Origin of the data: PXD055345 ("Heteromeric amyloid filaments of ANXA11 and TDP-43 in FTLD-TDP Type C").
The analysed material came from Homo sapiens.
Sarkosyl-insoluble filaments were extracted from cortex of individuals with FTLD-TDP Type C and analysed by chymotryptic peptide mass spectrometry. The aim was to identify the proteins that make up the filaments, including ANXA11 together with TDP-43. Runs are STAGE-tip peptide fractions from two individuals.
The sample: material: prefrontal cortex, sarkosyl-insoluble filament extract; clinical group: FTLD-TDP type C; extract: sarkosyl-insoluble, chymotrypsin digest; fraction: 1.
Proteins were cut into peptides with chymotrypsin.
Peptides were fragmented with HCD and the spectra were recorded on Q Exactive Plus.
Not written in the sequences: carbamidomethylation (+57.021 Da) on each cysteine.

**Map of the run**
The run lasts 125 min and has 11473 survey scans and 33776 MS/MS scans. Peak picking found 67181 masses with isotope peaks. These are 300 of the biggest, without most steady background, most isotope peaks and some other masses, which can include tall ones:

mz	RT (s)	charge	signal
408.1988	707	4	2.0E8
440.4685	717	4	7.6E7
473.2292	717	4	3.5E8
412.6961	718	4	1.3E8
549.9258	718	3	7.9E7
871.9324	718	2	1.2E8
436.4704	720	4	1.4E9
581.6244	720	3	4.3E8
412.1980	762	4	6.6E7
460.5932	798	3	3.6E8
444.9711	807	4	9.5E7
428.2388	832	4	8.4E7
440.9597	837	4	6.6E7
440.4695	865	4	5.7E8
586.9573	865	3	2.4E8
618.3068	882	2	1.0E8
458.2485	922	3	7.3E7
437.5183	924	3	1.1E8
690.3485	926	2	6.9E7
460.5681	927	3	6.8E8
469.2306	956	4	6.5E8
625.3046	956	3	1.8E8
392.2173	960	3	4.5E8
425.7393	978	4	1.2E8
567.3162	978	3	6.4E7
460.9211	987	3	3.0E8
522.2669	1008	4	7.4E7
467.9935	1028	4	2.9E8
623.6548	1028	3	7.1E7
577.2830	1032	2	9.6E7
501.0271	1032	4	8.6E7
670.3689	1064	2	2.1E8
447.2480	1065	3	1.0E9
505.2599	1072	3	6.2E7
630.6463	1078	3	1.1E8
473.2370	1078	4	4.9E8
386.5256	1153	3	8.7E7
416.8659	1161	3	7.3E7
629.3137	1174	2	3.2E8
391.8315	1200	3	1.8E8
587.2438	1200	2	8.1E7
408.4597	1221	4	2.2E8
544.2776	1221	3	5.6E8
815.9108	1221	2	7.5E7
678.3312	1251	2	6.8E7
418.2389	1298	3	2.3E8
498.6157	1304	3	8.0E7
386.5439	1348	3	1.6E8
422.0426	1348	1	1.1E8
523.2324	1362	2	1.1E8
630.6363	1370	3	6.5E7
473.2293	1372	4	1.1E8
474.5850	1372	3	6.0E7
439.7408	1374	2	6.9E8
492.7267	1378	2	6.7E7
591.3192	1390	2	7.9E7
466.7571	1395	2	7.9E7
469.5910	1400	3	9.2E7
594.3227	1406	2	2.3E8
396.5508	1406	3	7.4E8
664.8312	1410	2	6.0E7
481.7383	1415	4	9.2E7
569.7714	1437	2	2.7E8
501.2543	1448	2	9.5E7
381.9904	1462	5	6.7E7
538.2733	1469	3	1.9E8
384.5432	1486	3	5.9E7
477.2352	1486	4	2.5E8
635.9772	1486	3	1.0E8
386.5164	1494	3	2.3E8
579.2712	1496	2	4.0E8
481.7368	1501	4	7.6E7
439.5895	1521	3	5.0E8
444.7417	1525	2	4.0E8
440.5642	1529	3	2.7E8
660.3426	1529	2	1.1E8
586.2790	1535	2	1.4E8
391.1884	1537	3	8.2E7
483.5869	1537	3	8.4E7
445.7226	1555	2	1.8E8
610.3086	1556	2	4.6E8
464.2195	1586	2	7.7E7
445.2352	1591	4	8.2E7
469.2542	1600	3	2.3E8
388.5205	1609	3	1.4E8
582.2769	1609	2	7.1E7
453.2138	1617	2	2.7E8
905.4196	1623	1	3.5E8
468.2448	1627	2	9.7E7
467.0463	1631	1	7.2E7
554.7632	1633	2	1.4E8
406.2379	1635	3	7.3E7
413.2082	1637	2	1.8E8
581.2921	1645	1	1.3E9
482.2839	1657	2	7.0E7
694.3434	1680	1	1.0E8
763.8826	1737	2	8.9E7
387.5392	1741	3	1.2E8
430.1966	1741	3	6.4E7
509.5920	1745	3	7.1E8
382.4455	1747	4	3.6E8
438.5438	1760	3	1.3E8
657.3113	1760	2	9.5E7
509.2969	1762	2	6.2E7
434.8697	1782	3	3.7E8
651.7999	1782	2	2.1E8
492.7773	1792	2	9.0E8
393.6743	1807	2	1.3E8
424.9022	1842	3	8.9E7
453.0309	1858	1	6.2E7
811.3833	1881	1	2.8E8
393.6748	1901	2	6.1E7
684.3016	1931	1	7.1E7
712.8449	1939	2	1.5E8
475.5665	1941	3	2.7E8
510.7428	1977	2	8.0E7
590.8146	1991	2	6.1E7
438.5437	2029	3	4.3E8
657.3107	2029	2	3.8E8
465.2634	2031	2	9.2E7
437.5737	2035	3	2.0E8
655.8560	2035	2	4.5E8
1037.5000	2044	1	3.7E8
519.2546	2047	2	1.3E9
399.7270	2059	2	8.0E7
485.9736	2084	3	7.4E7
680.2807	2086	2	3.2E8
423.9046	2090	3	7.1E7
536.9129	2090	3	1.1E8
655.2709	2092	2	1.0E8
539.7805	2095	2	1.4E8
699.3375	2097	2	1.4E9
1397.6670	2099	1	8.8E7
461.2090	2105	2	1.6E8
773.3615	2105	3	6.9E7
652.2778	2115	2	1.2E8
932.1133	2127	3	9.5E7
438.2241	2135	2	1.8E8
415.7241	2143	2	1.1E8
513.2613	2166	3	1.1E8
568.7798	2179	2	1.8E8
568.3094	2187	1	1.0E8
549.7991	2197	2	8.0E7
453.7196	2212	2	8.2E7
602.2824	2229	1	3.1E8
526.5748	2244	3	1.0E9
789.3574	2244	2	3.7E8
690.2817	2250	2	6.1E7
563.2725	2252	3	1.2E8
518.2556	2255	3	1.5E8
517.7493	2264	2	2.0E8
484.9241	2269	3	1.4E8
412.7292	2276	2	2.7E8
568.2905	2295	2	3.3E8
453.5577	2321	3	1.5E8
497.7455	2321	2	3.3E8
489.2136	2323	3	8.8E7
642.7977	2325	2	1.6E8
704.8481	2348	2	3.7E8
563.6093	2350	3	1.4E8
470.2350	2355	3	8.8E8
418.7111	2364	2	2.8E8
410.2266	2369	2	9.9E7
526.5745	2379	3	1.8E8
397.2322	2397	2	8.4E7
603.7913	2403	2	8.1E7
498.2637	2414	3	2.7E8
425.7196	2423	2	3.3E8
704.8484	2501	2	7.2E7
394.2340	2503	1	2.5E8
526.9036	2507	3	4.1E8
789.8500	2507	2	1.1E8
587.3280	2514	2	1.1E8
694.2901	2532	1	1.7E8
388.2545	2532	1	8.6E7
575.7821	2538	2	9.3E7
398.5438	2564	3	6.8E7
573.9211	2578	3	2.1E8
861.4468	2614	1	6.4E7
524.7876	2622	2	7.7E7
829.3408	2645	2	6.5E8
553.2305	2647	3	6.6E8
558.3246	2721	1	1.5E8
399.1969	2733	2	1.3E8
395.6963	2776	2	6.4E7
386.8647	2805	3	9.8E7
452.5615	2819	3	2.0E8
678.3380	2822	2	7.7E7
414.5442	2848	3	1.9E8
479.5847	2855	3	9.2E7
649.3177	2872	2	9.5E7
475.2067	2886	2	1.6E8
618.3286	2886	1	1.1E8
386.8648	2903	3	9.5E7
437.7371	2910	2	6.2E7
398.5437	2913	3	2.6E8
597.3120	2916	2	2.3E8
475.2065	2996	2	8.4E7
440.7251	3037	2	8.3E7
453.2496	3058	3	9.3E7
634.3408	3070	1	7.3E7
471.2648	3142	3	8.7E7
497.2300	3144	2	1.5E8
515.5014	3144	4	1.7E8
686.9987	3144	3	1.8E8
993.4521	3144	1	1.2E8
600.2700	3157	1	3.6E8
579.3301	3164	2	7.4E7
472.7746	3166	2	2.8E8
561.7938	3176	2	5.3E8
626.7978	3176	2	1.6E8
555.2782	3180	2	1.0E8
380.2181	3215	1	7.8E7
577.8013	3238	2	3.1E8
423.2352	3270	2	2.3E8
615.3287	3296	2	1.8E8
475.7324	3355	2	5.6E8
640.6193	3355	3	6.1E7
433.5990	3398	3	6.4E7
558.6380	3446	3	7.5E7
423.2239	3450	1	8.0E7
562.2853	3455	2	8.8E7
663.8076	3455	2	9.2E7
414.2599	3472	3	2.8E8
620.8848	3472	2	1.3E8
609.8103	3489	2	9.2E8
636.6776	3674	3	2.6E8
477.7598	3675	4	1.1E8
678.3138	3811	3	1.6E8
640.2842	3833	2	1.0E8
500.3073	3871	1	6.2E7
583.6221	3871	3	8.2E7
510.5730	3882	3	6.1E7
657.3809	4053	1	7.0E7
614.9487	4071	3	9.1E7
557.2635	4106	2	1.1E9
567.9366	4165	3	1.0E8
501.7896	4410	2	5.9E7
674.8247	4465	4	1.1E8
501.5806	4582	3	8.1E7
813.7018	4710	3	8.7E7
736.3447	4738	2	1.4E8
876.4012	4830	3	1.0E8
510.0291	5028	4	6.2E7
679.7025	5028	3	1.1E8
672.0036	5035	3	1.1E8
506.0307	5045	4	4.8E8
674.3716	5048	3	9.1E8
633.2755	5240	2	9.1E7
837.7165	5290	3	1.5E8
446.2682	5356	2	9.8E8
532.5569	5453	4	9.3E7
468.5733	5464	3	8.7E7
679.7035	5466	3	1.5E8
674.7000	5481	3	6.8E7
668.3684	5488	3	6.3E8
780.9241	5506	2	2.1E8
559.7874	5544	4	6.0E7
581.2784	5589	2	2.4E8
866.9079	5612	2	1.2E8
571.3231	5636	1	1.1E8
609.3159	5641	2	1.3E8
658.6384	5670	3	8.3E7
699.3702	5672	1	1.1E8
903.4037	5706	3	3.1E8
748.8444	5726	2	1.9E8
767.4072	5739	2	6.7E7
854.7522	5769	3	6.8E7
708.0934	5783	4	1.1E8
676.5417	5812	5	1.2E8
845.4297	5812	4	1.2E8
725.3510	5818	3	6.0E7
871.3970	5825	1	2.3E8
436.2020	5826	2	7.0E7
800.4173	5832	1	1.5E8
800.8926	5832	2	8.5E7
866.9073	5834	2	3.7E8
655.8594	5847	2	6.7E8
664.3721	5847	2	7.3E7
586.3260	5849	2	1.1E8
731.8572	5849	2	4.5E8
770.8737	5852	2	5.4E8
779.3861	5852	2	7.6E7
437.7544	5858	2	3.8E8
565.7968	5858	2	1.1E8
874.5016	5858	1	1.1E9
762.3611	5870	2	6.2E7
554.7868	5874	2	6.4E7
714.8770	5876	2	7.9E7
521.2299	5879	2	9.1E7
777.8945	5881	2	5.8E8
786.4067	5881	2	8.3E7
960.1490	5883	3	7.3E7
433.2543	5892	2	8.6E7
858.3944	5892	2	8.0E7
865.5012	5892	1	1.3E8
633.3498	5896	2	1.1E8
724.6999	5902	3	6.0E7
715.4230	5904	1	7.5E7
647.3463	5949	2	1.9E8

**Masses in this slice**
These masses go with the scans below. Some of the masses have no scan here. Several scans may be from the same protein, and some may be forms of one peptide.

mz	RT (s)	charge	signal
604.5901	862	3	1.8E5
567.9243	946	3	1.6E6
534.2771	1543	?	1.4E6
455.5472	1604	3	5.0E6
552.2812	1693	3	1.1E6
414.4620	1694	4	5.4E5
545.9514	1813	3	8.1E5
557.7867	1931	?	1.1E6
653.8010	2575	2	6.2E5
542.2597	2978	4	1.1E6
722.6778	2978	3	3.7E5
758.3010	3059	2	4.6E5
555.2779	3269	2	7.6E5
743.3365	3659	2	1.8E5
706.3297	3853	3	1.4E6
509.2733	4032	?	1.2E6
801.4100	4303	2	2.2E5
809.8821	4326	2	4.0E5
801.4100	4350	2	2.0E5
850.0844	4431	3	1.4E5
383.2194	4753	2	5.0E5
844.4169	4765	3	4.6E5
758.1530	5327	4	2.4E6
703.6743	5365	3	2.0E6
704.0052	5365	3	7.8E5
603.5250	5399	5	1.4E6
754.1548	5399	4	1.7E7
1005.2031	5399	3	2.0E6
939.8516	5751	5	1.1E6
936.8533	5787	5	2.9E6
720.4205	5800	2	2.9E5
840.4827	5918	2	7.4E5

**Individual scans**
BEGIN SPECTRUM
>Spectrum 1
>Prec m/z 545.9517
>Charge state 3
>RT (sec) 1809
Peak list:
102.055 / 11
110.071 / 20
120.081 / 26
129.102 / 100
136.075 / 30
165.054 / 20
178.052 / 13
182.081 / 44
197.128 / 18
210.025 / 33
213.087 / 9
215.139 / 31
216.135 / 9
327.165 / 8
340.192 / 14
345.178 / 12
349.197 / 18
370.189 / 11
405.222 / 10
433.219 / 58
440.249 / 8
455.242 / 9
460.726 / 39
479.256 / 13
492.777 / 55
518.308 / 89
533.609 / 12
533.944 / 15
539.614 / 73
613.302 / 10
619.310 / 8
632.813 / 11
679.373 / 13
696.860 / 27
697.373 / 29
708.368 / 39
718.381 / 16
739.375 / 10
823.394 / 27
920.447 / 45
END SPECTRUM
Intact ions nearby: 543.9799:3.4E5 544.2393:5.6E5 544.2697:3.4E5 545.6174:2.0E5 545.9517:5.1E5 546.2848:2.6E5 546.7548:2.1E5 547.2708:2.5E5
Identified fragments: 182.081 [y1 +Y]; 708.368 [y6]; 823.394 [y7 +D]; 920.447 [y8 +P]; 460.726 [y8++]; 632.813 [y11++ +SKE]; 696.860 [y12++ +K]; 518.308 [y4-H2O]; 440.249 [b4-H2O]; 349.197 [b6-H2O++]; 455.242 [b8-H2O++]; 619.310 [b11-H2O++]; 718.381 [b13-H2O++]; 102.055 [a1]; 215.139 [a2]; 539.614 [prec-H2O+++]; 213.087 [internal PD]; 216.135 [internal KS]; 327.165 [internal SKE-H2O]; 345.178 [internal SKE]; 136.075 [immonium Y]
Putative peptide: ELKSKEPDGDRVVY selected as M+1
Match confidence: probable

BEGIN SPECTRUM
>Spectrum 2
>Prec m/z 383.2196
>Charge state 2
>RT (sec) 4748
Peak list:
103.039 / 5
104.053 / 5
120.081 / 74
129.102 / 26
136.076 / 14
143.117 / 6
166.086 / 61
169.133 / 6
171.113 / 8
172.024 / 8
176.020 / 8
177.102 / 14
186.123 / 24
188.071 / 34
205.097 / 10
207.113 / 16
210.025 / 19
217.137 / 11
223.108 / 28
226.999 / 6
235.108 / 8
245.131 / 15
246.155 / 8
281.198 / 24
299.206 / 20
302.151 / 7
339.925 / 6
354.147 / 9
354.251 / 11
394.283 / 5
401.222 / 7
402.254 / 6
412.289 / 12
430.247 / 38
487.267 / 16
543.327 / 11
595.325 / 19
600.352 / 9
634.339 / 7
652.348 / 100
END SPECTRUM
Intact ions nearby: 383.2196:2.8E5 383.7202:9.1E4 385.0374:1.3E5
Identified fragments: 166.086 [y1 +F]; 223.108 [y2 +G]; 354.147 [y3 +M]; 595.325 [y5 +KL]; 652.348 [y6 +G]; 171.113 [b2 +LG]; 299.206 [b3 +K]; 412.289 [b4 +L]; 543.327 [b5 +M]; 600.352 [b6 +G]; 205.097 [y2-H2O]; 281.198 [b3-H2O]; 394.283 [b4-H2O]; 143.117 [a2]; 186.123 [internal GK]; 217.137 [internal LM-CO]; 245.131 [internal LM]; 302.151 [internal LMG]; 430.247 [internal GKLM]; 104.053 [immonium M]; 120.081 [immonium F]
Putative peptide: LGKLMGF
Match confidence: confident

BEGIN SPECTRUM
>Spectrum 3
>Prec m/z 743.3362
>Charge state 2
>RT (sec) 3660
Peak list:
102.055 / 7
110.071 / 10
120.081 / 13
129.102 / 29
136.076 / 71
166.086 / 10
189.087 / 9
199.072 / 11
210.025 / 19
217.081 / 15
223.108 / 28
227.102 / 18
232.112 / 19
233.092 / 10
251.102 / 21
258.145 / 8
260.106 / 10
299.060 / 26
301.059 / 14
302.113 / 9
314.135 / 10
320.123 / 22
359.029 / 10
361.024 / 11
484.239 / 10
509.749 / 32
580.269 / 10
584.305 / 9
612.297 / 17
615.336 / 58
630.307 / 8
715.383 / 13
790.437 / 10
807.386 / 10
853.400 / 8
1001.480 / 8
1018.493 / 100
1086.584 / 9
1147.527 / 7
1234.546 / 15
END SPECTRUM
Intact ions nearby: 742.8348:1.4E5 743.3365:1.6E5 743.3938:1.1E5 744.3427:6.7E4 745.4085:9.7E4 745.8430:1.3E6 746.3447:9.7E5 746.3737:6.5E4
Identified fragments: 166.086 [y1 +F]; 580.269 [y4 +REE]; 807.386 [y6 +NL]; 1018.493 [y8 +PN]; 509.749 [y8++]; 1147.527 [y9 +E]; 1234.546 [y10 +S]; 251.102 [b2 +YS]; 1001.480 [y8-NH3]; 233.092 [b2-H2O]; 320.123 [b3-H2O]; 223.108 [a2]; 189.087 [internal SE-CO]; 199.072 [internal SE-H2O]; 217.081 [internal SE]; 227.102 [internal EP]; 314.135 [internal SEP]; 102.055 [immonium E]; 120.081 [immonium F]; 136.076 [immonium Y]
Putative peptide: YSSEPNNLREEF selected as M+1
Match confidence: confident

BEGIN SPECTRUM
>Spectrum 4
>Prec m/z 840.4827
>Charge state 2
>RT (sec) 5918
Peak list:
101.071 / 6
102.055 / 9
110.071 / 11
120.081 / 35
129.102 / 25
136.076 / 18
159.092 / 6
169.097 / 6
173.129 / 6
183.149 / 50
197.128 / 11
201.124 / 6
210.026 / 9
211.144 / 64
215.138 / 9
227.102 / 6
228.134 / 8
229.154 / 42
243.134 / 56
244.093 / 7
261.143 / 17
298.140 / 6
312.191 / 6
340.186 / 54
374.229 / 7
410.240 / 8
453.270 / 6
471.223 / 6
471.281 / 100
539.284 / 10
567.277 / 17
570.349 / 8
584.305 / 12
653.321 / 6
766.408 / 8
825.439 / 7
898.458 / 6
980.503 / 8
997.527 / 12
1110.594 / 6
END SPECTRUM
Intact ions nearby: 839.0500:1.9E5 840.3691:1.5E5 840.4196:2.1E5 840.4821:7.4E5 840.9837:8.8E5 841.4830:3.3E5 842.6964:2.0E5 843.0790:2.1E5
Identified fragments: 261.143 [y2 +EL]; 374.229 [y3 +L]; 471.281 [y4 +P]; 570.349 [y5 +V]; 228.134 [b2 +QV]; 471.223 [b4 +EN]; 584.305 [b5 +I]; 898.458 [b9]; 997.527 [b10 +V]; 1110.594 [b11 +L]; 243.134 [y2-H2O]; 453.270 [y4-H2O]; 567.277 [b5-NH3]; 653.321 [b6-H2O]; 766.408 [b7-H2O]; 980.503 [b10-NH3]; 101.071 [a1]; 173.129 [internal IS-CO]; 183.149 [internal PL-CO]; 197.128 [internal VP]; 201.124 [internal IS]; 211.144 [internal PL]; 244.093 [internal EN]; 340.186 [internal PLE]; 102.055 [immonium E]
Putative peptide: QVENISIGGVLVPLEL
Match confidence: confident

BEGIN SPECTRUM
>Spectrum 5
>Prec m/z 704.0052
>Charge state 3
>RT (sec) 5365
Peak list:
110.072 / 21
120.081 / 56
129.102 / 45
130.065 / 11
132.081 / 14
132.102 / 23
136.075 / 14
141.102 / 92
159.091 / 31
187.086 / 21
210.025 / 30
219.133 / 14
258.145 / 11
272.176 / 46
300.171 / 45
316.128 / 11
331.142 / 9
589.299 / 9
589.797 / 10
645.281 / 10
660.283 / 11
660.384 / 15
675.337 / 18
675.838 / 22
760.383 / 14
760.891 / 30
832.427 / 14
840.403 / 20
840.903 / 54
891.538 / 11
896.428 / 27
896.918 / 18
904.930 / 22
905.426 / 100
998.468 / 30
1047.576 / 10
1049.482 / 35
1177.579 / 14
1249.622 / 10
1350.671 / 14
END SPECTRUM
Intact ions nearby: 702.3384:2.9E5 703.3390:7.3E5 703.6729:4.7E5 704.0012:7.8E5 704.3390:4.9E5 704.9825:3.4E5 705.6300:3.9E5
Identified fragments: 132.102 [y1 +L]; 660.384 [y5]; 832.427 [y7 +GD]; 1049.482 [y9 +GC]; 1177.579 [y10 +K]; 589.299 [y10++]; 675.337 [y12++ +TA]; 760.383 [y14++ +GI]; 840.403 [y15++ +C]; 904.930 [y16++ +E]; 300.171 [b2 +IW]; 272.176 [a2]; 331.142 [internal CGI]; 159.091 [immonium W]; 589.797 [y10++ M+1]; 675.838 [y12++ M+1]; 760.891 [y14++ M+1]; 840.903 [y15++ M+1]; 905.426 [y16++ M+1]
Putative peptide: IWECGITAKGCGDLCRVL selected as M+2
Match confidence: probable

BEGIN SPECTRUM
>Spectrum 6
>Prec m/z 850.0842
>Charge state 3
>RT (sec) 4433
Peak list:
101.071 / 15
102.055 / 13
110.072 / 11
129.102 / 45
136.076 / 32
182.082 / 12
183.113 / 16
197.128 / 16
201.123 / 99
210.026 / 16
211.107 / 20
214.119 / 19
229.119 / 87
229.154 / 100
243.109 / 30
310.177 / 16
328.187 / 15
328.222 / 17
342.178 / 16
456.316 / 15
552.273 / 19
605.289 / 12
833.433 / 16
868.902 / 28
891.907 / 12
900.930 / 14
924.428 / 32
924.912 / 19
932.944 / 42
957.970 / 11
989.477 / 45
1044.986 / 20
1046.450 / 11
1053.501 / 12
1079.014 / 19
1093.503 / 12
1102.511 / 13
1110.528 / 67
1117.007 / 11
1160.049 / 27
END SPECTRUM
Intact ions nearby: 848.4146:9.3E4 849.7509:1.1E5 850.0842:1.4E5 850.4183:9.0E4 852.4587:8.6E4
Identified fragments: 229.154 [y2 +PL]; 833.433 [y8]; 868.902 [y15++]; 932.944 [y16++ +Q]; 989.477 [y17++ +I]; 1053.501 [y18++ +Q]; 1110.528 [y19++ +N]; 229.119 [b2 +EV]; 328.187 [b3 +V]; 1160.049 [b20++]; 924.428 [y16-NH3++]; 1044.986 [y18-NH3++]; 211.107 [b2-H2O]; 310.177 [b3-H2O]; 552.273 [b5-H2O]; 102.055 [a1]; 201.123 [a2]; 214.119 [internal VN]; 243.109 [internal NQ]; 342.178 [internal VNQ]; 101.071 [immonium Q]
Putative peptide: EVVNQIQDEERM[+15.9949]VQSQKSSSPL selected as M+1
Match confidence: probable

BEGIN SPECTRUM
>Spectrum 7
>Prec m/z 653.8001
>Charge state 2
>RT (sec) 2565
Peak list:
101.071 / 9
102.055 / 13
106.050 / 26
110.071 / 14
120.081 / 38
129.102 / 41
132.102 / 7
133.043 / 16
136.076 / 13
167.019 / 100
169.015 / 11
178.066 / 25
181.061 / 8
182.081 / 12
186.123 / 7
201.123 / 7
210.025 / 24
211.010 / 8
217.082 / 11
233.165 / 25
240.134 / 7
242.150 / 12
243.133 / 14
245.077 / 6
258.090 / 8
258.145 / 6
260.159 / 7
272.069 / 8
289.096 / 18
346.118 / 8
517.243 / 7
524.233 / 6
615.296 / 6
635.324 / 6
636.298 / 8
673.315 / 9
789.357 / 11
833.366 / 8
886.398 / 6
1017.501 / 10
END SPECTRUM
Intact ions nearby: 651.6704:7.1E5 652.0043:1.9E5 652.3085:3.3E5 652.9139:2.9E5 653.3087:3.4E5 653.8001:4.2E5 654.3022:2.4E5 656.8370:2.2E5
Identified fragments: 132.102 [y1 +L]; 260.159 [y2 +Q]; 517.243 [y4 +PC]; 1017.501 [y9]; 289.096 [b2 +CQ]; 346.118 [b3 +G]; 789.357 [b7]; 886.398 [b8 +P]; 242.150 [y2-H2O]; 243.133 [y2-NH3]; 272.069 [b2-NH3]; 133.043 [a1]; 101.071 [immonium Q]
Putative peptide: CQGLKDSPCQL selected as M+1
Match confidence: confident

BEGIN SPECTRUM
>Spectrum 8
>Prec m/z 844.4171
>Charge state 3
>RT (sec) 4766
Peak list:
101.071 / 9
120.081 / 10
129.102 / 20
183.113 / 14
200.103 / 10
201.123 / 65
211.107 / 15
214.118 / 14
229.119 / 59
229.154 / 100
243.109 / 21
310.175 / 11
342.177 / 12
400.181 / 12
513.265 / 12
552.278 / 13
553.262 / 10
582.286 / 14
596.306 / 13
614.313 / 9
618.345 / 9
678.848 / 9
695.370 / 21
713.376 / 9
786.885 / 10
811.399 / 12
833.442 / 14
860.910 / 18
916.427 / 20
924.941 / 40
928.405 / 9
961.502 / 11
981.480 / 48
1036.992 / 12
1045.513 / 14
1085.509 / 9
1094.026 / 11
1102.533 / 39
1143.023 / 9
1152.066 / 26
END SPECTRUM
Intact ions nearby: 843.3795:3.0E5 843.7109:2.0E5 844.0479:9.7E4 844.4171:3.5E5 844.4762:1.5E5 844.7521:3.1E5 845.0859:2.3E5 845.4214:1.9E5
Identified fragments: 229.154 [y2 +PL]; 618.345 [y6]; 833.442 [y8 +SQ]; 961.502 [y9 +Q]; 596.306 [y11++ +MV]; 860.910 [y15++]; 924.941 [y16++ +Q]; 981.480 [y17++ +I]; 1045.513 [y18++ +Q]; 1102.533 [y19++ +N]; 229.119 [b2 +EV]; 1152.066 [b20++]; 916.427 [y16-NH3++]; 1036.992 [y18-NH3++]; 1094.026 [y19-NH3++]; 211.107 [b2-H2O]; 310.175 [b3-H2O]; 552.278 [b5-H2O]; 553.262 [b5-NH3]; 201.123 [a2]; 214.118 [internal VN]; 243.109 [internal NQ]; 342.177 [internal VNQ]; 101.071 [immonium Q]
Putative peptide: EVVNQIQDEERMVQSQKSSSPL
Match confidence: confident

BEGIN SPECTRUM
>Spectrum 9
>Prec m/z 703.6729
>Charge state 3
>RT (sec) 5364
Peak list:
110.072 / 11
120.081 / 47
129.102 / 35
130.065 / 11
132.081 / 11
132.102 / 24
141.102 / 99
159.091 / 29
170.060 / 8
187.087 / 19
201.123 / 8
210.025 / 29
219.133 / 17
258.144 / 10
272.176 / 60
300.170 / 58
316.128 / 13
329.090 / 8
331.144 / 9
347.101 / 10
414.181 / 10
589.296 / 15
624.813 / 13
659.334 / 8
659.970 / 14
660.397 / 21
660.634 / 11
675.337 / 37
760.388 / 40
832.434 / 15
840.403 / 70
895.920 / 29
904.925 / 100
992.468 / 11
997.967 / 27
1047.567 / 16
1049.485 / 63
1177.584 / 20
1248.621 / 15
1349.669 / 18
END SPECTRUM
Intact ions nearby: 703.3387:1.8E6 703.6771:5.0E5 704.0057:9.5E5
Identified fragments: 132.102 [y1 +L]; 832.434 [y7]; 992.468 [y8 +C]; 1049.485 [y9 +G]; 1177.584 [y10 +K]; 589.296 [y10++]; 1248.621 [y11 +A]; 624.813 [y11++]; 1349.669 [y12 +T]; 675.337 [y12++]; 760.388 [y14++ +GI]; 840.403 [y15++ +C]; 904.925 [y16++ +E]; 997.967 [y17++ +W]; 300.170 [b2 +IW]; 895.920 [y16-H2O++]; 272.176 [a2]; 316.128 [internal WE]; 329.090 [internal ECG-H2O]; 331.144 [internal CGI]; 347.101 [internal ECG]; 159.091 [immonium W]
Putative peptide: IWECGITAKGCGDLCRVL selected as M+1
Match confidence: confident

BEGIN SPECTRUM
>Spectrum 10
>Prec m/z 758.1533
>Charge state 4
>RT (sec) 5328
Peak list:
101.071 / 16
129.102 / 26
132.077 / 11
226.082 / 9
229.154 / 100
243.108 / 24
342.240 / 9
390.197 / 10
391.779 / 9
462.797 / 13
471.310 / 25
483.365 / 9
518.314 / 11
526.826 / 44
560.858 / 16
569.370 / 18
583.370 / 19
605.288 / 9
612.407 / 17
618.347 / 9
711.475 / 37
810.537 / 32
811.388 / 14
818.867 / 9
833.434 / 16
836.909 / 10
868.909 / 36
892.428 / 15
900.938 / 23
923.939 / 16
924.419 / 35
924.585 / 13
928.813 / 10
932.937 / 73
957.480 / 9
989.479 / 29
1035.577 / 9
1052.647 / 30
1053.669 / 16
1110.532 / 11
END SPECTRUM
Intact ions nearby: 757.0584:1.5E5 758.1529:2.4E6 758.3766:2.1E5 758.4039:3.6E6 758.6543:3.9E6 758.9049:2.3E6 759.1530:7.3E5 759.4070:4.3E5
Relative to scan 8, this peptide measures about 498.35 Da heavier. The peaks in common include scan 8's y2, y6 and y8.
Identified fragments: 229.154 [y2 +PL]; 618.347 [y6]; 833.434 [y8 +SQ]; 811.388 [y14++]; 868.909 [y15++ +D]; 932.937 [y16++ +Q]; 989.479 [y17++ +I]; 1110.532 [y19++ +NQ]; 129.102 [b2++ +KK]; 483.365 [b4 +IL]; 612.407 [b5 +E]; 711.475 [b6 +V]; 810.537 [b7 +V]; 924.585 [b8 +N]; 462.797 [b8++]; 1052.647 [b9 +Q]; 526.826 [b9++]; 583.370 [b10++ +I]; 836.909 [y15-CH4SO++]; 900.938 [y16-CH4SO++]; 923.939 [y16-H2O++]; 924.419 [y16-NH3++]; 957.480 [y17-CH4SO++]; 518.314 [b9-NH3++]; 243.108 [internal NQ]; 390.197 [internal KSSS]; 101.071 [immonium Q]
Putative peptide: KKILEVVNQIQDEERM[+15.9949]VQSQKSSSPL
Match confidence: confident

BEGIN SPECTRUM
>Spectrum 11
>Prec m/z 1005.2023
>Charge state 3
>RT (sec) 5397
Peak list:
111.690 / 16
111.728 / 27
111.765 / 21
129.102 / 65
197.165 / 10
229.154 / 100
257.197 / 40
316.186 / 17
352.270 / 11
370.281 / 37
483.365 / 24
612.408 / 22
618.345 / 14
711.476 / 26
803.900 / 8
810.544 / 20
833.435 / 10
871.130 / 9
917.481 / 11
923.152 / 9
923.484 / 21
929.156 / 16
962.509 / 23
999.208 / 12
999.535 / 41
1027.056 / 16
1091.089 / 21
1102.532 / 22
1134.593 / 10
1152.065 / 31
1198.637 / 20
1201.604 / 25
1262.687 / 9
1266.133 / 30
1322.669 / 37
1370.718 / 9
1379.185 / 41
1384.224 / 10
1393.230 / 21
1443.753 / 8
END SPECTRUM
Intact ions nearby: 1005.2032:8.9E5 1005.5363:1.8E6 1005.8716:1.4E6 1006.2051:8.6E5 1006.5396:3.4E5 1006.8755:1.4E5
Relative to scan 10, this peptide measures about 16.00 Da lighter. The peaks in common include that scan's b2++, b4, b5, b6, b7, y2, y6 and y8. Moved by the same mass, divided by the ion's charge: that scan's y19++ to 1102.532.
Identified fragments: 229.154 [y2 +PL]; 316.186 [y3 +S]; 618.345 [y6 +KSS]; 833.435 [y8 +SQ]; 1102.532 [y19++]; 1152.065 [y20++ +V]; 1201.604 [y21++ +V]; 1266.133 [y22++ +E]; 1322.669 [y23++ +L]; 962.509 [y25+++ +KI]; 257.197 [b2 +KK]; 129.102 [b2++]; 370.281 [b3 +I]; 483.365 [b4 +L]; 612.408 [b5 +E]; 711.476 [b6 +V]; 810.544 [b7 +V]; 1027.056 [b17++]; 1091.089 [b18++ +Q]; 1134.593 [b19++ +S]; 1198.637 [b20++ +Q]; 1262.687 [b21++ +K]; 1393.230 [b24++ +SSS]; 352.270 [b3-H2O]; 1384.224 [b24-H2O++]; 999.208 [prec-H2O+++]; 999.535 [prec-NH3+++]
Putative peptide: KKILEVVNQIQDEERMVQSQKSSSPL
Match confidence: confident

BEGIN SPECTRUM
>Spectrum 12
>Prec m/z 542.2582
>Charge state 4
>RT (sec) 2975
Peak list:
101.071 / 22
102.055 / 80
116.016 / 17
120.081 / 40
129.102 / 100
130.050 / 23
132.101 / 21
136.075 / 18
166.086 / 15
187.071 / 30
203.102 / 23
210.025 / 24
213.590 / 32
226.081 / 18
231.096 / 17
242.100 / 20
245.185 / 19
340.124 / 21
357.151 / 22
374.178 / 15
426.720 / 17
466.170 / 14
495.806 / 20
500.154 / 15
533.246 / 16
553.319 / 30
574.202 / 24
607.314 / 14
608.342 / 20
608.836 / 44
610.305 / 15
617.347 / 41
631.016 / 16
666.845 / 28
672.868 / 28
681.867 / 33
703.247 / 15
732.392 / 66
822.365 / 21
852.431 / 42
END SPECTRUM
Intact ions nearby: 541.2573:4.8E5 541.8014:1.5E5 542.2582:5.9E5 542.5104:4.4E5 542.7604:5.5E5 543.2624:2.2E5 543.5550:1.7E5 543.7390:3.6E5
Identified fragments: 132.101 [y1 +L]; 245.185 [y2 +I]; 495.806 [y8++]; 553.319 [y9++ +D]; 617.347 [y10++ +Q]; 681.867 [y11++ +E]; 732.392 [y12++ +T]; 357.151 [b3 +QNN]; 574.202 [b5 +CG]; 703.247 [b6 +E]; 608.342 [y10-H2O++]; 608.836 [y10-NH3++]; 672.868 [y11-H2O++]; 226.081 [b2-NH3]; 340.124 [b3-NH3]; 500.154 [b4-NH3]; 101.071 [a1]; 187.071 [internal GE]; 203.102 [internal ET-CO]; 231.096 [internal ET]; 102.055 [immonium E]
Putative peptide: QNNCGETEQDTEKMKKIL
Match confidence: confident

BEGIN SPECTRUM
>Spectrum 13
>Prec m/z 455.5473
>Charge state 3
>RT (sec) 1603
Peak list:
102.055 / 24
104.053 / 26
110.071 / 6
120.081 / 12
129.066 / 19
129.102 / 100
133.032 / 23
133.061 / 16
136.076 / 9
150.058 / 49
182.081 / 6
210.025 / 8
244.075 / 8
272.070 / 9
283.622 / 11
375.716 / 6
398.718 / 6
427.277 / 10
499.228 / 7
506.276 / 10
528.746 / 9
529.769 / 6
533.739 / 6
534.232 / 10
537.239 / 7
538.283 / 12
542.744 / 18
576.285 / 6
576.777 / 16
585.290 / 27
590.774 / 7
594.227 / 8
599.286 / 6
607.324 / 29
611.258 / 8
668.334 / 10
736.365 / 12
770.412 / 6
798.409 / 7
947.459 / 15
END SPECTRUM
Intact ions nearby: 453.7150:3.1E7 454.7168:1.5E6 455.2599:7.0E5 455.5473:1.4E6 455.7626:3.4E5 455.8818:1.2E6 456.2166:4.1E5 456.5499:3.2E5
Identified fragments: 150.058 [y1 +M]; 506.276 [y4 +RSL]; 607.324 [y5 +T]; 736.365 [y6 +E]; 947.459 [y8 +PN]; 538.283 [y9++ +K]; 529.769 [y9-NH3++]; 272.070 [b2-H2O]; 611.258 [b5-H2O]; 499.228 [b8-H2O++]; 542.744 [b9-H2O++]; 599.286 [b10-H2O++]; 102.055 [a1]; 104.053 [immonium M]
Putative peptide: ECKPNETRSLM
Match confidence: confident

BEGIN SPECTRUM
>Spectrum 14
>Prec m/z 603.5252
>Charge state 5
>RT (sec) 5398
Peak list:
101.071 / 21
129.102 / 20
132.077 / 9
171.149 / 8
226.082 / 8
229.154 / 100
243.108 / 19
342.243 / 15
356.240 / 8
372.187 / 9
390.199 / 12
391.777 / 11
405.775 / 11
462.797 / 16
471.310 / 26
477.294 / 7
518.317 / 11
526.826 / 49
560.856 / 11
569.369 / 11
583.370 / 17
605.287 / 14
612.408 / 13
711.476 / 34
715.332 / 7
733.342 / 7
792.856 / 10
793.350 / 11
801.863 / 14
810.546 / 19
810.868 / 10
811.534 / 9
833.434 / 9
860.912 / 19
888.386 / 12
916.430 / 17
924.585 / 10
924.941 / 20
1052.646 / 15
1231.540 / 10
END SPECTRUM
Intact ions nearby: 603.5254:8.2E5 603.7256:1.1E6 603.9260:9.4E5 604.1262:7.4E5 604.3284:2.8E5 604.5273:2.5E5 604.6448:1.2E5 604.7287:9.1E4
The same neutral mass as scan 11, at another charge and at about the same time. Recurring here: scan 11's b2++, b5, b6, b7, y2 and y8.
Identified fragments: 229.154 [y2 +PL]; 833.434 [y8]; 860.912 [y15++]; 924.941 [y16++ +Q]; 129.102 [b2++ +KK]; 612.408 [b5 +ILE]; 711.476 [b6 +V]; 356.240 [b6++]; 810.546 [b7 +V]; 405.775 [b7++]; 924.585 [b8 +N]; 462.797 [b8++]; 1052.646 [b9 +Q]; 526.826 [b9++]; 583.370 [b10++ +I]; 916.430 [y16-NH3++]; 518.317 [b9-NH3++]; 243.108 [internal NQ]; 390.199 [internal KSSS]; 101.071 [immonium Q]
Putative peptide: KKILEVVNQIQDEERMVQSQKSSSPL
Match confidence: probable

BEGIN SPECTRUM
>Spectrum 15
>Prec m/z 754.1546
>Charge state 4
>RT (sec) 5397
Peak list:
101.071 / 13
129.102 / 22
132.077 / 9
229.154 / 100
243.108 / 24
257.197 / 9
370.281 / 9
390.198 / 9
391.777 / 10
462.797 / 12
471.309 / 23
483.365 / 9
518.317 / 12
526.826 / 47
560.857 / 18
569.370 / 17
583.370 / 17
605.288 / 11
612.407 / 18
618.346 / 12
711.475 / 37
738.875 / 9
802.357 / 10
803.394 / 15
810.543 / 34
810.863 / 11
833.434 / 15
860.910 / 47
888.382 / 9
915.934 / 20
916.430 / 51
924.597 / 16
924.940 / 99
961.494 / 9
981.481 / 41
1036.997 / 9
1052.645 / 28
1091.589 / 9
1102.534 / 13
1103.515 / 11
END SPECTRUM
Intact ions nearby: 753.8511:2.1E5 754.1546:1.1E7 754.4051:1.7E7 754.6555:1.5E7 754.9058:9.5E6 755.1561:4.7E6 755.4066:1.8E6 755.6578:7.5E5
Same neutral mass as scan 14, in a different charge state and at about the same time. Shared peaks include that scan's b8++, b9, b9++, b10++, y2, y8, y15++ and y16++.
Identified fragments: 229.154 [y2 +PL]; 618.346 [y6]; 833.434 [y8 +SQ]; 961.494 [y9 +Q]; 738.875 [y13++]; 803.394 [y14++ +E]; 860.910 [y15++ +D]; 924.940 [y16++ +Q]; 981.481 [y17++ +I]; 1102.534 [y19++ +NQ]; 257.197 [b2 +KK]; 129.102 [b2++]; 370.281 [b3 +I]; 483.365 [b4 +L]; 612.407 [b5 +E]; 711.475 [b6 +V]; 810.543 [b7 +V]; 462.797 [b8++ +N]; 1052.645 [b9 +Q]; 526.826 [b9++]; 583.370 [b10++ +I]; 915.934 [y16-H2O++]; 916.430 [y16-NH3++]; 1036.997 [y18-NH3++]; 518.317 [b9-NH3++]; 243.108 [internal NQ]; 390.198 [internal KSSS]; 101.071 [immonium Q]
Putative peptide: KKILEVVNQIQDEERMVQSQKSSSPL
Match confidence: confident

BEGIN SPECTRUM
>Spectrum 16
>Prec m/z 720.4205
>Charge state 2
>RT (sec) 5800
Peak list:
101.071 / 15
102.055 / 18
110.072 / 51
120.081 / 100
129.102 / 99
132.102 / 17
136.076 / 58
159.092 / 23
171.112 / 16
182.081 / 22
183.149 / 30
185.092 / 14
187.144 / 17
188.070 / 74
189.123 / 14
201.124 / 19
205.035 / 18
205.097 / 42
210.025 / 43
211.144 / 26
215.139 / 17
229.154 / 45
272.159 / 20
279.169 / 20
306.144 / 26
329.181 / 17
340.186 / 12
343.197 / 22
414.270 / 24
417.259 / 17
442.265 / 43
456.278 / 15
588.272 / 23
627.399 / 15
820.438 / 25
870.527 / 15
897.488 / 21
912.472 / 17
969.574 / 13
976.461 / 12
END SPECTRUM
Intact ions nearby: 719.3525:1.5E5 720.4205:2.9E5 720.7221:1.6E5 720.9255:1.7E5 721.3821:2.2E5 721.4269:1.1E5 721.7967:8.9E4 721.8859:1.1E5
Identified fragments: -
Putative peptide: not identified

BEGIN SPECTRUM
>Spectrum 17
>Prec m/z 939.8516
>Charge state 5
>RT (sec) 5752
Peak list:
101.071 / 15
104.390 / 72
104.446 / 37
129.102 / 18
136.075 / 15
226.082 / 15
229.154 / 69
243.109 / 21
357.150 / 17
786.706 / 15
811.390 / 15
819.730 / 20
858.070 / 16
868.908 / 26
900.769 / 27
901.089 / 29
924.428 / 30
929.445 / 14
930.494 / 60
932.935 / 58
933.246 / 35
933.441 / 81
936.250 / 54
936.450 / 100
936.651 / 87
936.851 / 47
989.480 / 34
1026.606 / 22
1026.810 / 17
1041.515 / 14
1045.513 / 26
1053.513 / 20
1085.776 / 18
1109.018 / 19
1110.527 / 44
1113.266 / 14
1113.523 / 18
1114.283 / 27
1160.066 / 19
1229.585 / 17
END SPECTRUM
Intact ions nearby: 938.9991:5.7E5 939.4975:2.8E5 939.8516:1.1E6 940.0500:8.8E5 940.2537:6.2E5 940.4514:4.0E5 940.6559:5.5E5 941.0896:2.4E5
Identified fragments: 229.154 [y2 +PL]; 811.390 [y14++]; 868.908 [y15++ +D]; 932.935 [y16++ +Q]; 989.480 [y17++ +I]; 1053.513 [y18++ +Q]; 1110.527 [y19++ +N]; 1160.066 [y20++ +V]; 243.109 [b2 +QN]; 357.150 [b3 +N]; 924.428 [y16-NH3++]; 226.082 [b2-NH3]; 1229.585 [b21-NH3++]; 101.071 [a1]; 936.250 [prec-NH3^5]; 933.441 [y16++ M+1]; 936.450 [prec-NH3^5 M+1]; 936.651 [prec-NH3^5 M+2]; 936.851 [prec-NH3^5 M+3]
Putative peptide: QNNCGETEQDTEKMKKILEVVNQIQDEERM[+15.9949]VQSQKSSSPL selected as M+1
Match confidence: probable

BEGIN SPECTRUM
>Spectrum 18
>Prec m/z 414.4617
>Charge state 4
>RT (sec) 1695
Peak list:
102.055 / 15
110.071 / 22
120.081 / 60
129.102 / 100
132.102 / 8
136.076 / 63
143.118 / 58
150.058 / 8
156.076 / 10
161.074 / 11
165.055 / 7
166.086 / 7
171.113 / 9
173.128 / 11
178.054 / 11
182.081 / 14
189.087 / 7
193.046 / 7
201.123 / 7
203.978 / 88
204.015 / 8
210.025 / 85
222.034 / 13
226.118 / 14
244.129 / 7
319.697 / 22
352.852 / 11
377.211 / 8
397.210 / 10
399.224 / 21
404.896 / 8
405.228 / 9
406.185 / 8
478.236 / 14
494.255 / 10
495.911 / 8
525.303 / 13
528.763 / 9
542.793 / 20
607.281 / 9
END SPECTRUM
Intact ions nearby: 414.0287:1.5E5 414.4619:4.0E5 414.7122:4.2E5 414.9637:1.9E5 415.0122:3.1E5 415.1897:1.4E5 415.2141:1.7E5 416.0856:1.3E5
Identified fragments: 182.081 [y1 +Y]; 397.210 [y3 +KS]; 525.303 [y4 +K]; 319.697 [y5++ +I]; 377.211 [y6++ +D]; 478.236 [y8++ +SD]; 528.763 [y9++ +T]; 171.113 [b2 +GL]; 143.118 [a2]; 136.076 [immonium Y]
Putative peptide: GLDKNATSDDIKKSY
Match confidence: confident

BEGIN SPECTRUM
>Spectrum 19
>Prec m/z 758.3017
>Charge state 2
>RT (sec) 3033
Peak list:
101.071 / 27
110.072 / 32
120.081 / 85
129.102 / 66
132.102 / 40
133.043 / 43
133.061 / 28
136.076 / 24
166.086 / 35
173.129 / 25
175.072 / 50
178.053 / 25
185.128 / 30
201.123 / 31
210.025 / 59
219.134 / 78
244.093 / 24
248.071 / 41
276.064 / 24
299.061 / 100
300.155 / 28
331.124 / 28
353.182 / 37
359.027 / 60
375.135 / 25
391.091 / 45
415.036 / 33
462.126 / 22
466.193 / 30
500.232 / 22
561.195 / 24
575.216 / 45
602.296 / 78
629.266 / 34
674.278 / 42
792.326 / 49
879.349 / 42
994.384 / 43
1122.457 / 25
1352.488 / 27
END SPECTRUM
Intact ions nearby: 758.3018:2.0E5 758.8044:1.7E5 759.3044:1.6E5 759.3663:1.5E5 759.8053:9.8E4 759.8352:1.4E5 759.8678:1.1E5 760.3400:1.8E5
Identified fragments: 132.102 [y1 +L]; 219.134 [y2 +S]; 466.193 [y4 +CS]; 185.128 [b2 +LA]; 300.155 [b3 +D]; 575.216 [b5 +CD]; 674.278 [b6 +V]; 201.123 [y2-H2O]; 375.135 [internal CDV]; 391.091 [internal DCD]; 462.126 [internal ADCD]; 133.043 [immonium C(cam)]
Putative peptide: LADCDVSDSSCSSL
Match confidence: confident

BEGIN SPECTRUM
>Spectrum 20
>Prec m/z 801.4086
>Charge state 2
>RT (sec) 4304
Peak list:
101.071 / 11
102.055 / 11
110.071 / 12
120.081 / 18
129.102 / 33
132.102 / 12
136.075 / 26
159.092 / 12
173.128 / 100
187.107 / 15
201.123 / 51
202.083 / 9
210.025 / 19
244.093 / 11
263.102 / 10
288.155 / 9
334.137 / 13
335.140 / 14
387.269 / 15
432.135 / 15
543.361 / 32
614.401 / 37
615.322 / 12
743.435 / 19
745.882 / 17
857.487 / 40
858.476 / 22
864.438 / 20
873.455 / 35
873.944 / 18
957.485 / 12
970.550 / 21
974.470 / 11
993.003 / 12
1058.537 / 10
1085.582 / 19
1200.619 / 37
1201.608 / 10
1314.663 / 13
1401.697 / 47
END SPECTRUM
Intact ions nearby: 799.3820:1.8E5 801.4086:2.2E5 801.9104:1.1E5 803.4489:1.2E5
Identified fragments: 132.102 [y1 +L]; 387.269 [y3 +RV]; 543.361 [y5 +GV]; 614.401 [y6 +A]; 743.435 [y7 +E]; 857.487 [y8 +N]; 1200.619 [y11 +N[+0.9840]DI]; 1314.663 [y12 +N]; 1401.697 [y13 +S]; 201.123 [b2 +TV]; 288.155 [b3 +S]; 173.128 [a2]; 187.107 [internal VS]; 202.083 [internal SN]; 244.093 [internal NE]; 432.135 [internal SNN[+0.9840]D]; 102.055 [immonium E]
Putative peptide: TVSNN[+0.9840]DINEAGVRVL
Match confidence: probable

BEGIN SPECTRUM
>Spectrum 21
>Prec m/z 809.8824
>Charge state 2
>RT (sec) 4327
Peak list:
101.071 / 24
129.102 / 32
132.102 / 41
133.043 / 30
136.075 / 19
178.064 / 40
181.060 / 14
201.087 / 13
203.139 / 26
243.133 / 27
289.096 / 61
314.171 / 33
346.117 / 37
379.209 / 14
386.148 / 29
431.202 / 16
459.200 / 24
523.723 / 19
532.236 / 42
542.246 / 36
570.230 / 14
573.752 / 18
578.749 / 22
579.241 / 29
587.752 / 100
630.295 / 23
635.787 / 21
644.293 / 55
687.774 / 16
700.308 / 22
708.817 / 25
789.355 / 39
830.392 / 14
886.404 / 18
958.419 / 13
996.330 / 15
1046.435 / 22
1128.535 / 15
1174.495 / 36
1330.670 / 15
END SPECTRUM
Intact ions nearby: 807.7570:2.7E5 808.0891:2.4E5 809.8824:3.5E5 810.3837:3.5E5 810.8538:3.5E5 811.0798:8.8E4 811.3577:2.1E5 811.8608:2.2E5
Identified fragments: 132.102 [y1 +L]; 203.139 [y2 +A]; 1330.670 [y12]; 289.096 [b2 +CQ]; 346.117 [b3 +G]; 459.200 [b4 +L]; 789.355 [b7 +KDS]; 886.404 [b8 +P]; 1046.435 [b9 +C]; 523.723 [b9++]; 1174.495 [b10 +Q]; 587.752 [b10++]; 644.293 [b11++ +L]; 708.817 [b12++ +E]; 314.171 [y3-H2O]; 578.749 [b10-H2O++]; 579.241 [b10-NH3++]; 700.308 [b12-NH3++]; 133.043 [a1]; 431.202 [a4]; 201.087 [internal EA]; 243.133 [internal LE]; 386.148 [internal PCQ]; 101.071 [immonium Q]
Putative peptide: CQGLKDSPCQLEAL
Match confidence: confident

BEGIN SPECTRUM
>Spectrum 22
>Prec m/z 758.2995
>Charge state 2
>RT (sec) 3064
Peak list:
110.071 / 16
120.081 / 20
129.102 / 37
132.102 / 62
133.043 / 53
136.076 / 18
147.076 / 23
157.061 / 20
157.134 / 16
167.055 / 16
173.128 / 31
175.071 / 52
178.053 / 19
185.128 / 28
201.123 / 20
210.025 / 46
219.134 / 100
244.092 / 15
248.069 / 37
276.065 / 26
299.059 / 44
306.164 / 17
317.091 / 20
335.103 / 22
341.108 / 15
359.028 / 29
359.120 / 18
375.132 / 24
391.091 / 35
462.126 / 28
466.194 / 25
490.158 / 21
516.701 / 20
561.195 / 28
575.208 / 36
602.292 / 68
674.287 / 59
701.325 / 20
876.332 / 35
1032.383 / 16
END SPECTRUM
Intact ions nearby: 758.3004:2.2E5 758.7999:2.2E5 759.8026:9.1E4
Same precursor as scan 19. The peaks in common include scan 19's b2, b5, b6, y1, y2 and y4.
Identified fragments: 132.102 [y1 +L]; 219.134 [y2 +S]; 306.164 [y3 +S]; 466.194 [y4 +C]; 185.128 [b2 +LA]; 575.208 [b5 +DCD]; 674.287 [b6 +V]; 876.332 [b8 +SD]; 201.123 [y2-H2O]; 1032.383 [b10-H2O]; 157.134 [a2]; 317.091 [internal SSC-H2O]; 335.103 [internal SSC]; 375.132 [internal CDV]; 391.091 [internal DCD]; 462.126 [internal ADCD]; 490.158 [internal DCDV]; 133.043 [immonium C(cam)]
Putative peptide: LADCDVSDSSCSSL
Match confidence: confident

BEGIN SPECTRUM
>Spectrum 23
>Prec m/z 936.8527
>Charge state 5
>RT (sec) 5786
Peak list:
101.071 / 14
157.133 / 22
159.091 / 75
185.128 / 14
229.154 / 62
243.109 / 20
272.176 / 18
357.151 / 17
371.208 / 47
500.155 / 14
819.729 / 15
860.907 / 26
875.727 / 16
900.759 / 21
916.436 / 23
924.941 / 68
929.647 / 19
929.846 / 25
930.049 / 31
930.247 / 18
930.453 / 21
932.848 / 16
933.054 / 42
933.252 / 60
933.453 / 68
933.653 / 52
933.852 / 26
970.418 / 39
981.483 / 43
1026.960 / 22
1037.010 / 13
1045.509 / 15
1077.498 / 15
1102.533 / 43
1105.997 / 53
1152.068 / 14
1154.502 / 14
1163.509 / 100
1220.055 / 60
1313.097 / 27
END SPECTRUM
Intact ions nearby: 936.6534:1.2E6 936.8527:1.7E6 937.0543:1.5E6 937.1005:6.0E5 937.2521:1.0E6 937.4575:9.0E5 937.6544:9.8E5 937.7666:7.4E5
Identified fragments: 229.154 [y2 +PL]; 860.907 [y15++]; 924.941 [y16++ +Q]; 981.483 [y17++ +I]; 1045.509 [y18++ +Q]; 1102.533 [y19++ +N]; 1152.068 [y20++ +V]; 243.109 [b2 +QN]; 357.151 [b3 +N]; 500.155 [b4-NH3]; 101.071 [a1]; 932.848 [prec-H2O^5]; 933.054 [prec-NH3^5]; 933.252 [prec-NH3^5 M+1]; 933.453 [prec-NH3^5 M+2]; 933.653 [prec-NH3^5 M+3]
Putative peptide: QNNCGETEQDTEKMKKILEVVNQIQDEERMVQSQKSSSPL selected as M+2
Match confidence: possible

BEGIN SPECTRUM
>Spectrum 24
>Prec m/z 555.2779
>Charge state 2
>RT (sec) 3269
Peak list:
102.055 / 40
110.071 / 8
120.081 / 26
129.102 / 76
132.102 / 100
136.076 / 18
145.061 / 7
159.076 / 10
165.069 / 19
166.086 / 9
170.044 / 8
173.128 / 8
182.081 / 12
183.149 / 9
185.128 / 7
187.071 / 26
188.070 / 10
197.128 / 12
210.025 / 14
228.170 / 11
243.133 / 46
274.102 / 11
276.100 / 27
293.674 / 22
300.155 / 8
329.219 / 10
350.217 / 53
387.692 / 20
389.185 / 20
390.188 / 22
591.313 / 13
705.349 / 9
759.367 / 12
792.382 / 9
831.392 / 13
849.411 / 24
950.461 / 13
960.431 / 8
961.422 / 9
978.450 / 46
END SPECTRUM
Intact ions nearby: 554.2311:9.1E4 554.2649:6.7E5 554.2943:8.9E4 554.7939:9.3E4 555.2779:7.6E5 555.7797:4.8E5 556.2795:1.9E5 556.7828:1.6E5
Identified fragments: 132.102 [y1 +L]; 228.170 [b2 +KV]; 329.219 [b3 +T]; 591.313 [b5 +FD]; 705.349 [b6 +N]; 792.382 [b7 +S]; 849.411 [b8 +G]; 978.450 [b9 +E]; 243.133 [y2-H2O]; 300.155 [y3-H2O]; 387.692 [b7-H2O++]; 831.392 [b8-H2O]; 960.431 [b9-H2O]; 961.422 [b9-NH3]; 950.461 [a9]; 145.061 [internal SG]; 159.076 [internal GE-CO]; 187.071 [internal GE]; 274.102 [internal SGE]; 102.055 [immonium E]; 120.081 [immonium F]
Putative peptide: KVTFDNSGEL
Match confidence: confident

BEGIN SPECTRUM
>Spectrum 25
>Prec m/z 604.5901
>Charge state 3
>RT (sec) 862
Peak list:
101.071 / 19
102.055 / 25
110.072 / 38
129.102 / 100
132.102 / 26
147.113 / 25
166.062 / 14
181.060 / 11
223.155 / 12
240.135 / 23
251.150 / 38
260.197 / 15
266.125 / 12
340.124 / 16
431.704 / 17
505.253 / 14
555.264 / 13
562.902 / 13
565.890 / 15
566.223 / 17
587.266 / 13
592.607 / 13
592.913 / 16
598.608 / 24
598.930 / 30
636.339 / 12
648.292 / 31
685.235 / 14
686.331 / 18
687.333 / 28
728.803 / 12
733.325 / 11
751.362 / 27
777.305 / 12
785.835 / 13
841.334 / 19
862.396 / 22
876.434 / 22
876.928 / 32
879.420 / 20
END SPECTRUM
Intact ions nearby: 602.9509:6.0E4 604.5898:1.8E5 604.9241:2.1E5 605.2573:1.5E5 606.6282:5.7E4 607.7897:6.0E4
Identified fragments: 147.113 [y1 +K]; 636.339 [y5]; 751.362 [y6 +D]; 879.420 [y7 +Q]; 555.264 [y9++ +TE]; 648.292 [y11++ +GE]; 129.102 [y1-H2O]; 862.396 [y7-NH3]; 431.704 [y7-NH3++]; 340.124 [b3-NH3]; 685.235 [b6-H2O]; 101.071 [a1]; 102.055 [immonium E]
Putative peptide: QNNCGETEQDTEKMK
Match confidence: probable

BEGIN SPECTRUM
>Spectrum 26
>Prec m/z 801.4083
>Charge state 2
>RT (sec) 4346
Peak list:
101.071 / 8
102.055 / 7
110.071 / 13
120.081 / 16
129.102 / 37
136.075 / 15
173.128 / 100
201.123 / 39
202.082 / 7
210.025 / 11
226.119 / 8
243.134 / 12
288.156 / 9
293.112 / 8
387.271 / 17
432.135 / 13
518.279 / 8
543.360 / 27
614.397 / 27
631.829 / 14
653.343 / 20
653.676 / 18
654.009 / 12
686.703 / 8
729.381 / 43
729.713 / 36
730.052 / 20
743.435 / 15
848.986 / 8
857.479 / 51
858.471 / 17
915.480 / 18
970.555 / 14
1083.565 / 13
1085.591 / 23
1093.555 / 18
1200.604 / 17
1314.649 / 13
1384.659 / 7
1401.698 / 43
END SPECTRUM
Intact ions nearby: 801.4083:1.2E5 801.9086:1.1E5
The same precursor as scan 20. Shared peaks include scan 20's y3, y5, y6, y7, y8, y11, y12 and y13.
Identified fragments: 387.271 [y3 +RVL]; 543.360 [y5 +GV]; 614.397 [y6 +A]; 743.435 [y7 +E]; 857.479 [y8 +N]; 970.555 [y9 +I]; 1085.591 [y10 +D]; 1200.604 [y11 +N[+0.9840]]; 1314.649 [y12 +N]; 1401.698 [y13 +S]; 201.123 [b2 +TV]; 288.156 [b3 +S]; 1384.659 [y13-NH3]; 173.128 [a2]; 202.082 [internal SN]; 432.135 [internal SNN[+0.9840]D]; 102.055 [immonium E]
Putative peptide: TVSNN[+0.9840]DINEAGVRVL
Match confidence: probable
Also possible: TVSN[+0.9840]NDINEAGVRVL [unlikely]

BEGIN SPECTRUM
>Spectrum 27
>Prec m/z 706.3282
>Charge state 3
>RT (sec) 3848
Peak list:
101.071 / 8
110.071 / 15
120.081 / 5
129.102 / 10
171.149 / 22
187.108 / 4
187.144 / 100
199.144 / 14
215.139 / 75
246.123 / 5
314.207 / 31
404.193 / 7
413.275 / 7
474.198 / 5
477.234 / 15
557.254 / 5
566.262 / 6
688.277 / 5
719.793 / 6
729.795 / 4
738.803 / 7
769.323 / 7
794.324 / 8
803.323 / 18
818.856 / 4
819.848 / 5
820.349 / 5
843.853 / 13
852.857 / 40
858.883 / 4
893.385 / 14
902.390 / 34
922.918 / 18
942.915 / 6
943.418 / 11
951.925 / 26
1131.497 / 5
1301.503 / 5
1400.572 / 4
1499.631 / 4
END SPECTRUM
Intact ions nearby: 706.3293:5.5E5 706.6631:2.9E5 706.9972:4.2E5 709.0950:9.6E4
Identified fragments: 404.193 [y3 +HTF]; 566.262 [y9++]; 738.803 [y12++ +DDD]; 803.323 [y13++ +E]; 852.857 [y14++ +V]; 902.390 [y15++ +V]; 951.925 [y16++ +V]; 215.139 [b2 +TL]; 314.207 [b3 +V]; 413.275 [b4 +V]; 557.254 [y9-H2O++]; 729.795 [y12-H2O++]; 794.324 [y13-H2O++]; 843.853 [y14-H2O++]; 893.385 [y15-H2O++]; 942.915 [y16-H2O++]; 943.418 [y16-NH3++]; 187.144 [a2]; 171.149 [internal VV-CO]; 199.144 [internal VV]; 101.071 [immonium Q]; 110.071 [immonium H]; 120.081 [immonium F]
Putative peptide: TLVVVEDDDQGREQEHTF
Match confidence: probable

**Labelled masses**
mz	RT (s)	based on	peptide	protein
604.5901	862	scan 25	QNNCGETEQDTEKMK	ENDOD1
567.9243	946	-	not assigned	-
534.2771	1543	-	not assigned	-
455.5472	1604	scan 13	ECKPNETRSLM	CNRIP1
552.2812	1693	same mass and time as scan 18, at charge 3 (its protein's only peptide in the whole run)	GLDKNATSDDIKKSY	DNAJC5 (rests on one peptide)
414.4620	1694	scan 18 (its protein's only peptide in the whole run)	GLDKNATSDDIKKSY	DNAJC5 (rests on one peptide)
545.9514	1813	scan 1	ELKSKEPDGDRVVY selected as M+1	CNRIP1
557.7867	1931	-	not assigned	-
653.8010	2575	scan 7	CQGLKDSPCQL selected as M+1	RNH1
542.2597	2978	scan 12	QNNCGETEQDTEKMKKIL	ENDOD1
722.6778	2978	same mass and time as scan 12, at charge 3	QNNCGETEQDTEKMKKIL	ENDOD1
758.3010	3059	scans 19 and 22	LADCDVSDSSCSSL	RNH1
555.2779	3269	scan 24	KVTFDNSGEL	ENDOD1
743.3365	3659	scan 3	YSSEPNNLREEF selected as M+1	EPB41L4B
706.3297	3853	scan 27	TLVVVEDDDQGREQEHTF	EPB41L4B
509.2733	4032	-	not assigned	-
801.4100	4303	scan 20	TVSNN[+0.9840]DINEAGVRVL	RNH1
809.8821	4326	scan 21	CQGLKDSPCQLEAL	RNH1
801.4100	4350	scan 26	TVSNN[+0.9840]DINEAGVRVL (site uncertain)	RNH1
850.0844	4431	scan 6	EVVNQIQDEERM[+15.9949]VQSQKSSSPL selected as M+1	ENDOD1
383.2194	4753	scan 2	LGKLMGF	ENDOD1
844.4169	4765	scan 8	EVVNQIQDEERMVQSQKSSSPL	ENDOD1
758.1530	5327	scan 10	KKILEVVNQIQDEERM[+15.9949]VQSQKSSSPL	ENDOD1
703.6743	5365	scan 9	IWECGITAKGCGDLCRVL selected as M+1	RNH1
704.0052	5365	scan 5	IWECGITAKGCGDLCRVL selected as M+2	RNH1
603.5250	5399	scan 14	KKILEVVNQIQDEERMVQSQKSSSPL	ENDOD1
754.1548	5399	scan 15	KKILEVVNQIQDEERMVQSQKSSSPL	ENDOD1
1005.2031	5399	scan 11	KKILEVVNQIQDEERMVQSQKSSSPL	ENDOD1
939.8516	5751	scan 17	QNNCGETEQDTEKMKKILEVVNQIQDEERM[+15.9949]VQSQKSSSPL selected as M+1	ENDOD1
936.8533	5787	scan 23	QNNCGETEQDTEKMKKILEVVNQIQDEERMVQSQKSSSPL selected as M+2 (uncertain)	ENDOD1, if the peptide is right
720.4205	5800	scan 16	not assigned	-
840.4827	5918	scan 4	QVENISIGGVLVPLEL	CNRIP1

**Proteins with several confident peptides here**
- Scans 1, 4 and 13: 3 peptides of CB1 cannabinoid receptor-interacting protein 1 (CNRIP1, Q96F85). These scans cover residues 58-85 and 146-156 of its 164 residues.
- Scans 2, 6, 8, 10, 11, 12, 14, 15, 17, 24 and 25: 7 peptides of Endonuclease domain-containing 1 protein (ENDOD1, O94919). These scans cover residues 266-305, 328-334 and 491-500 of its 500 residues. Scan 23 may belong here too.
- Scans 3 and 27: 2 peptides of Band 4.1-like protein 4B (EPB41L4B, Q9H329). These scans cover residues 165-176 and 324-341 of its 900 residues.
- Scans 5, 7, 9, 19, 20, 21, 22 and 26: 5 peptides of Ribonuclease inhibitor (RNH1, P13489). These scans cover residues 176-204, 263-280 and 377-390 of its 461 residues.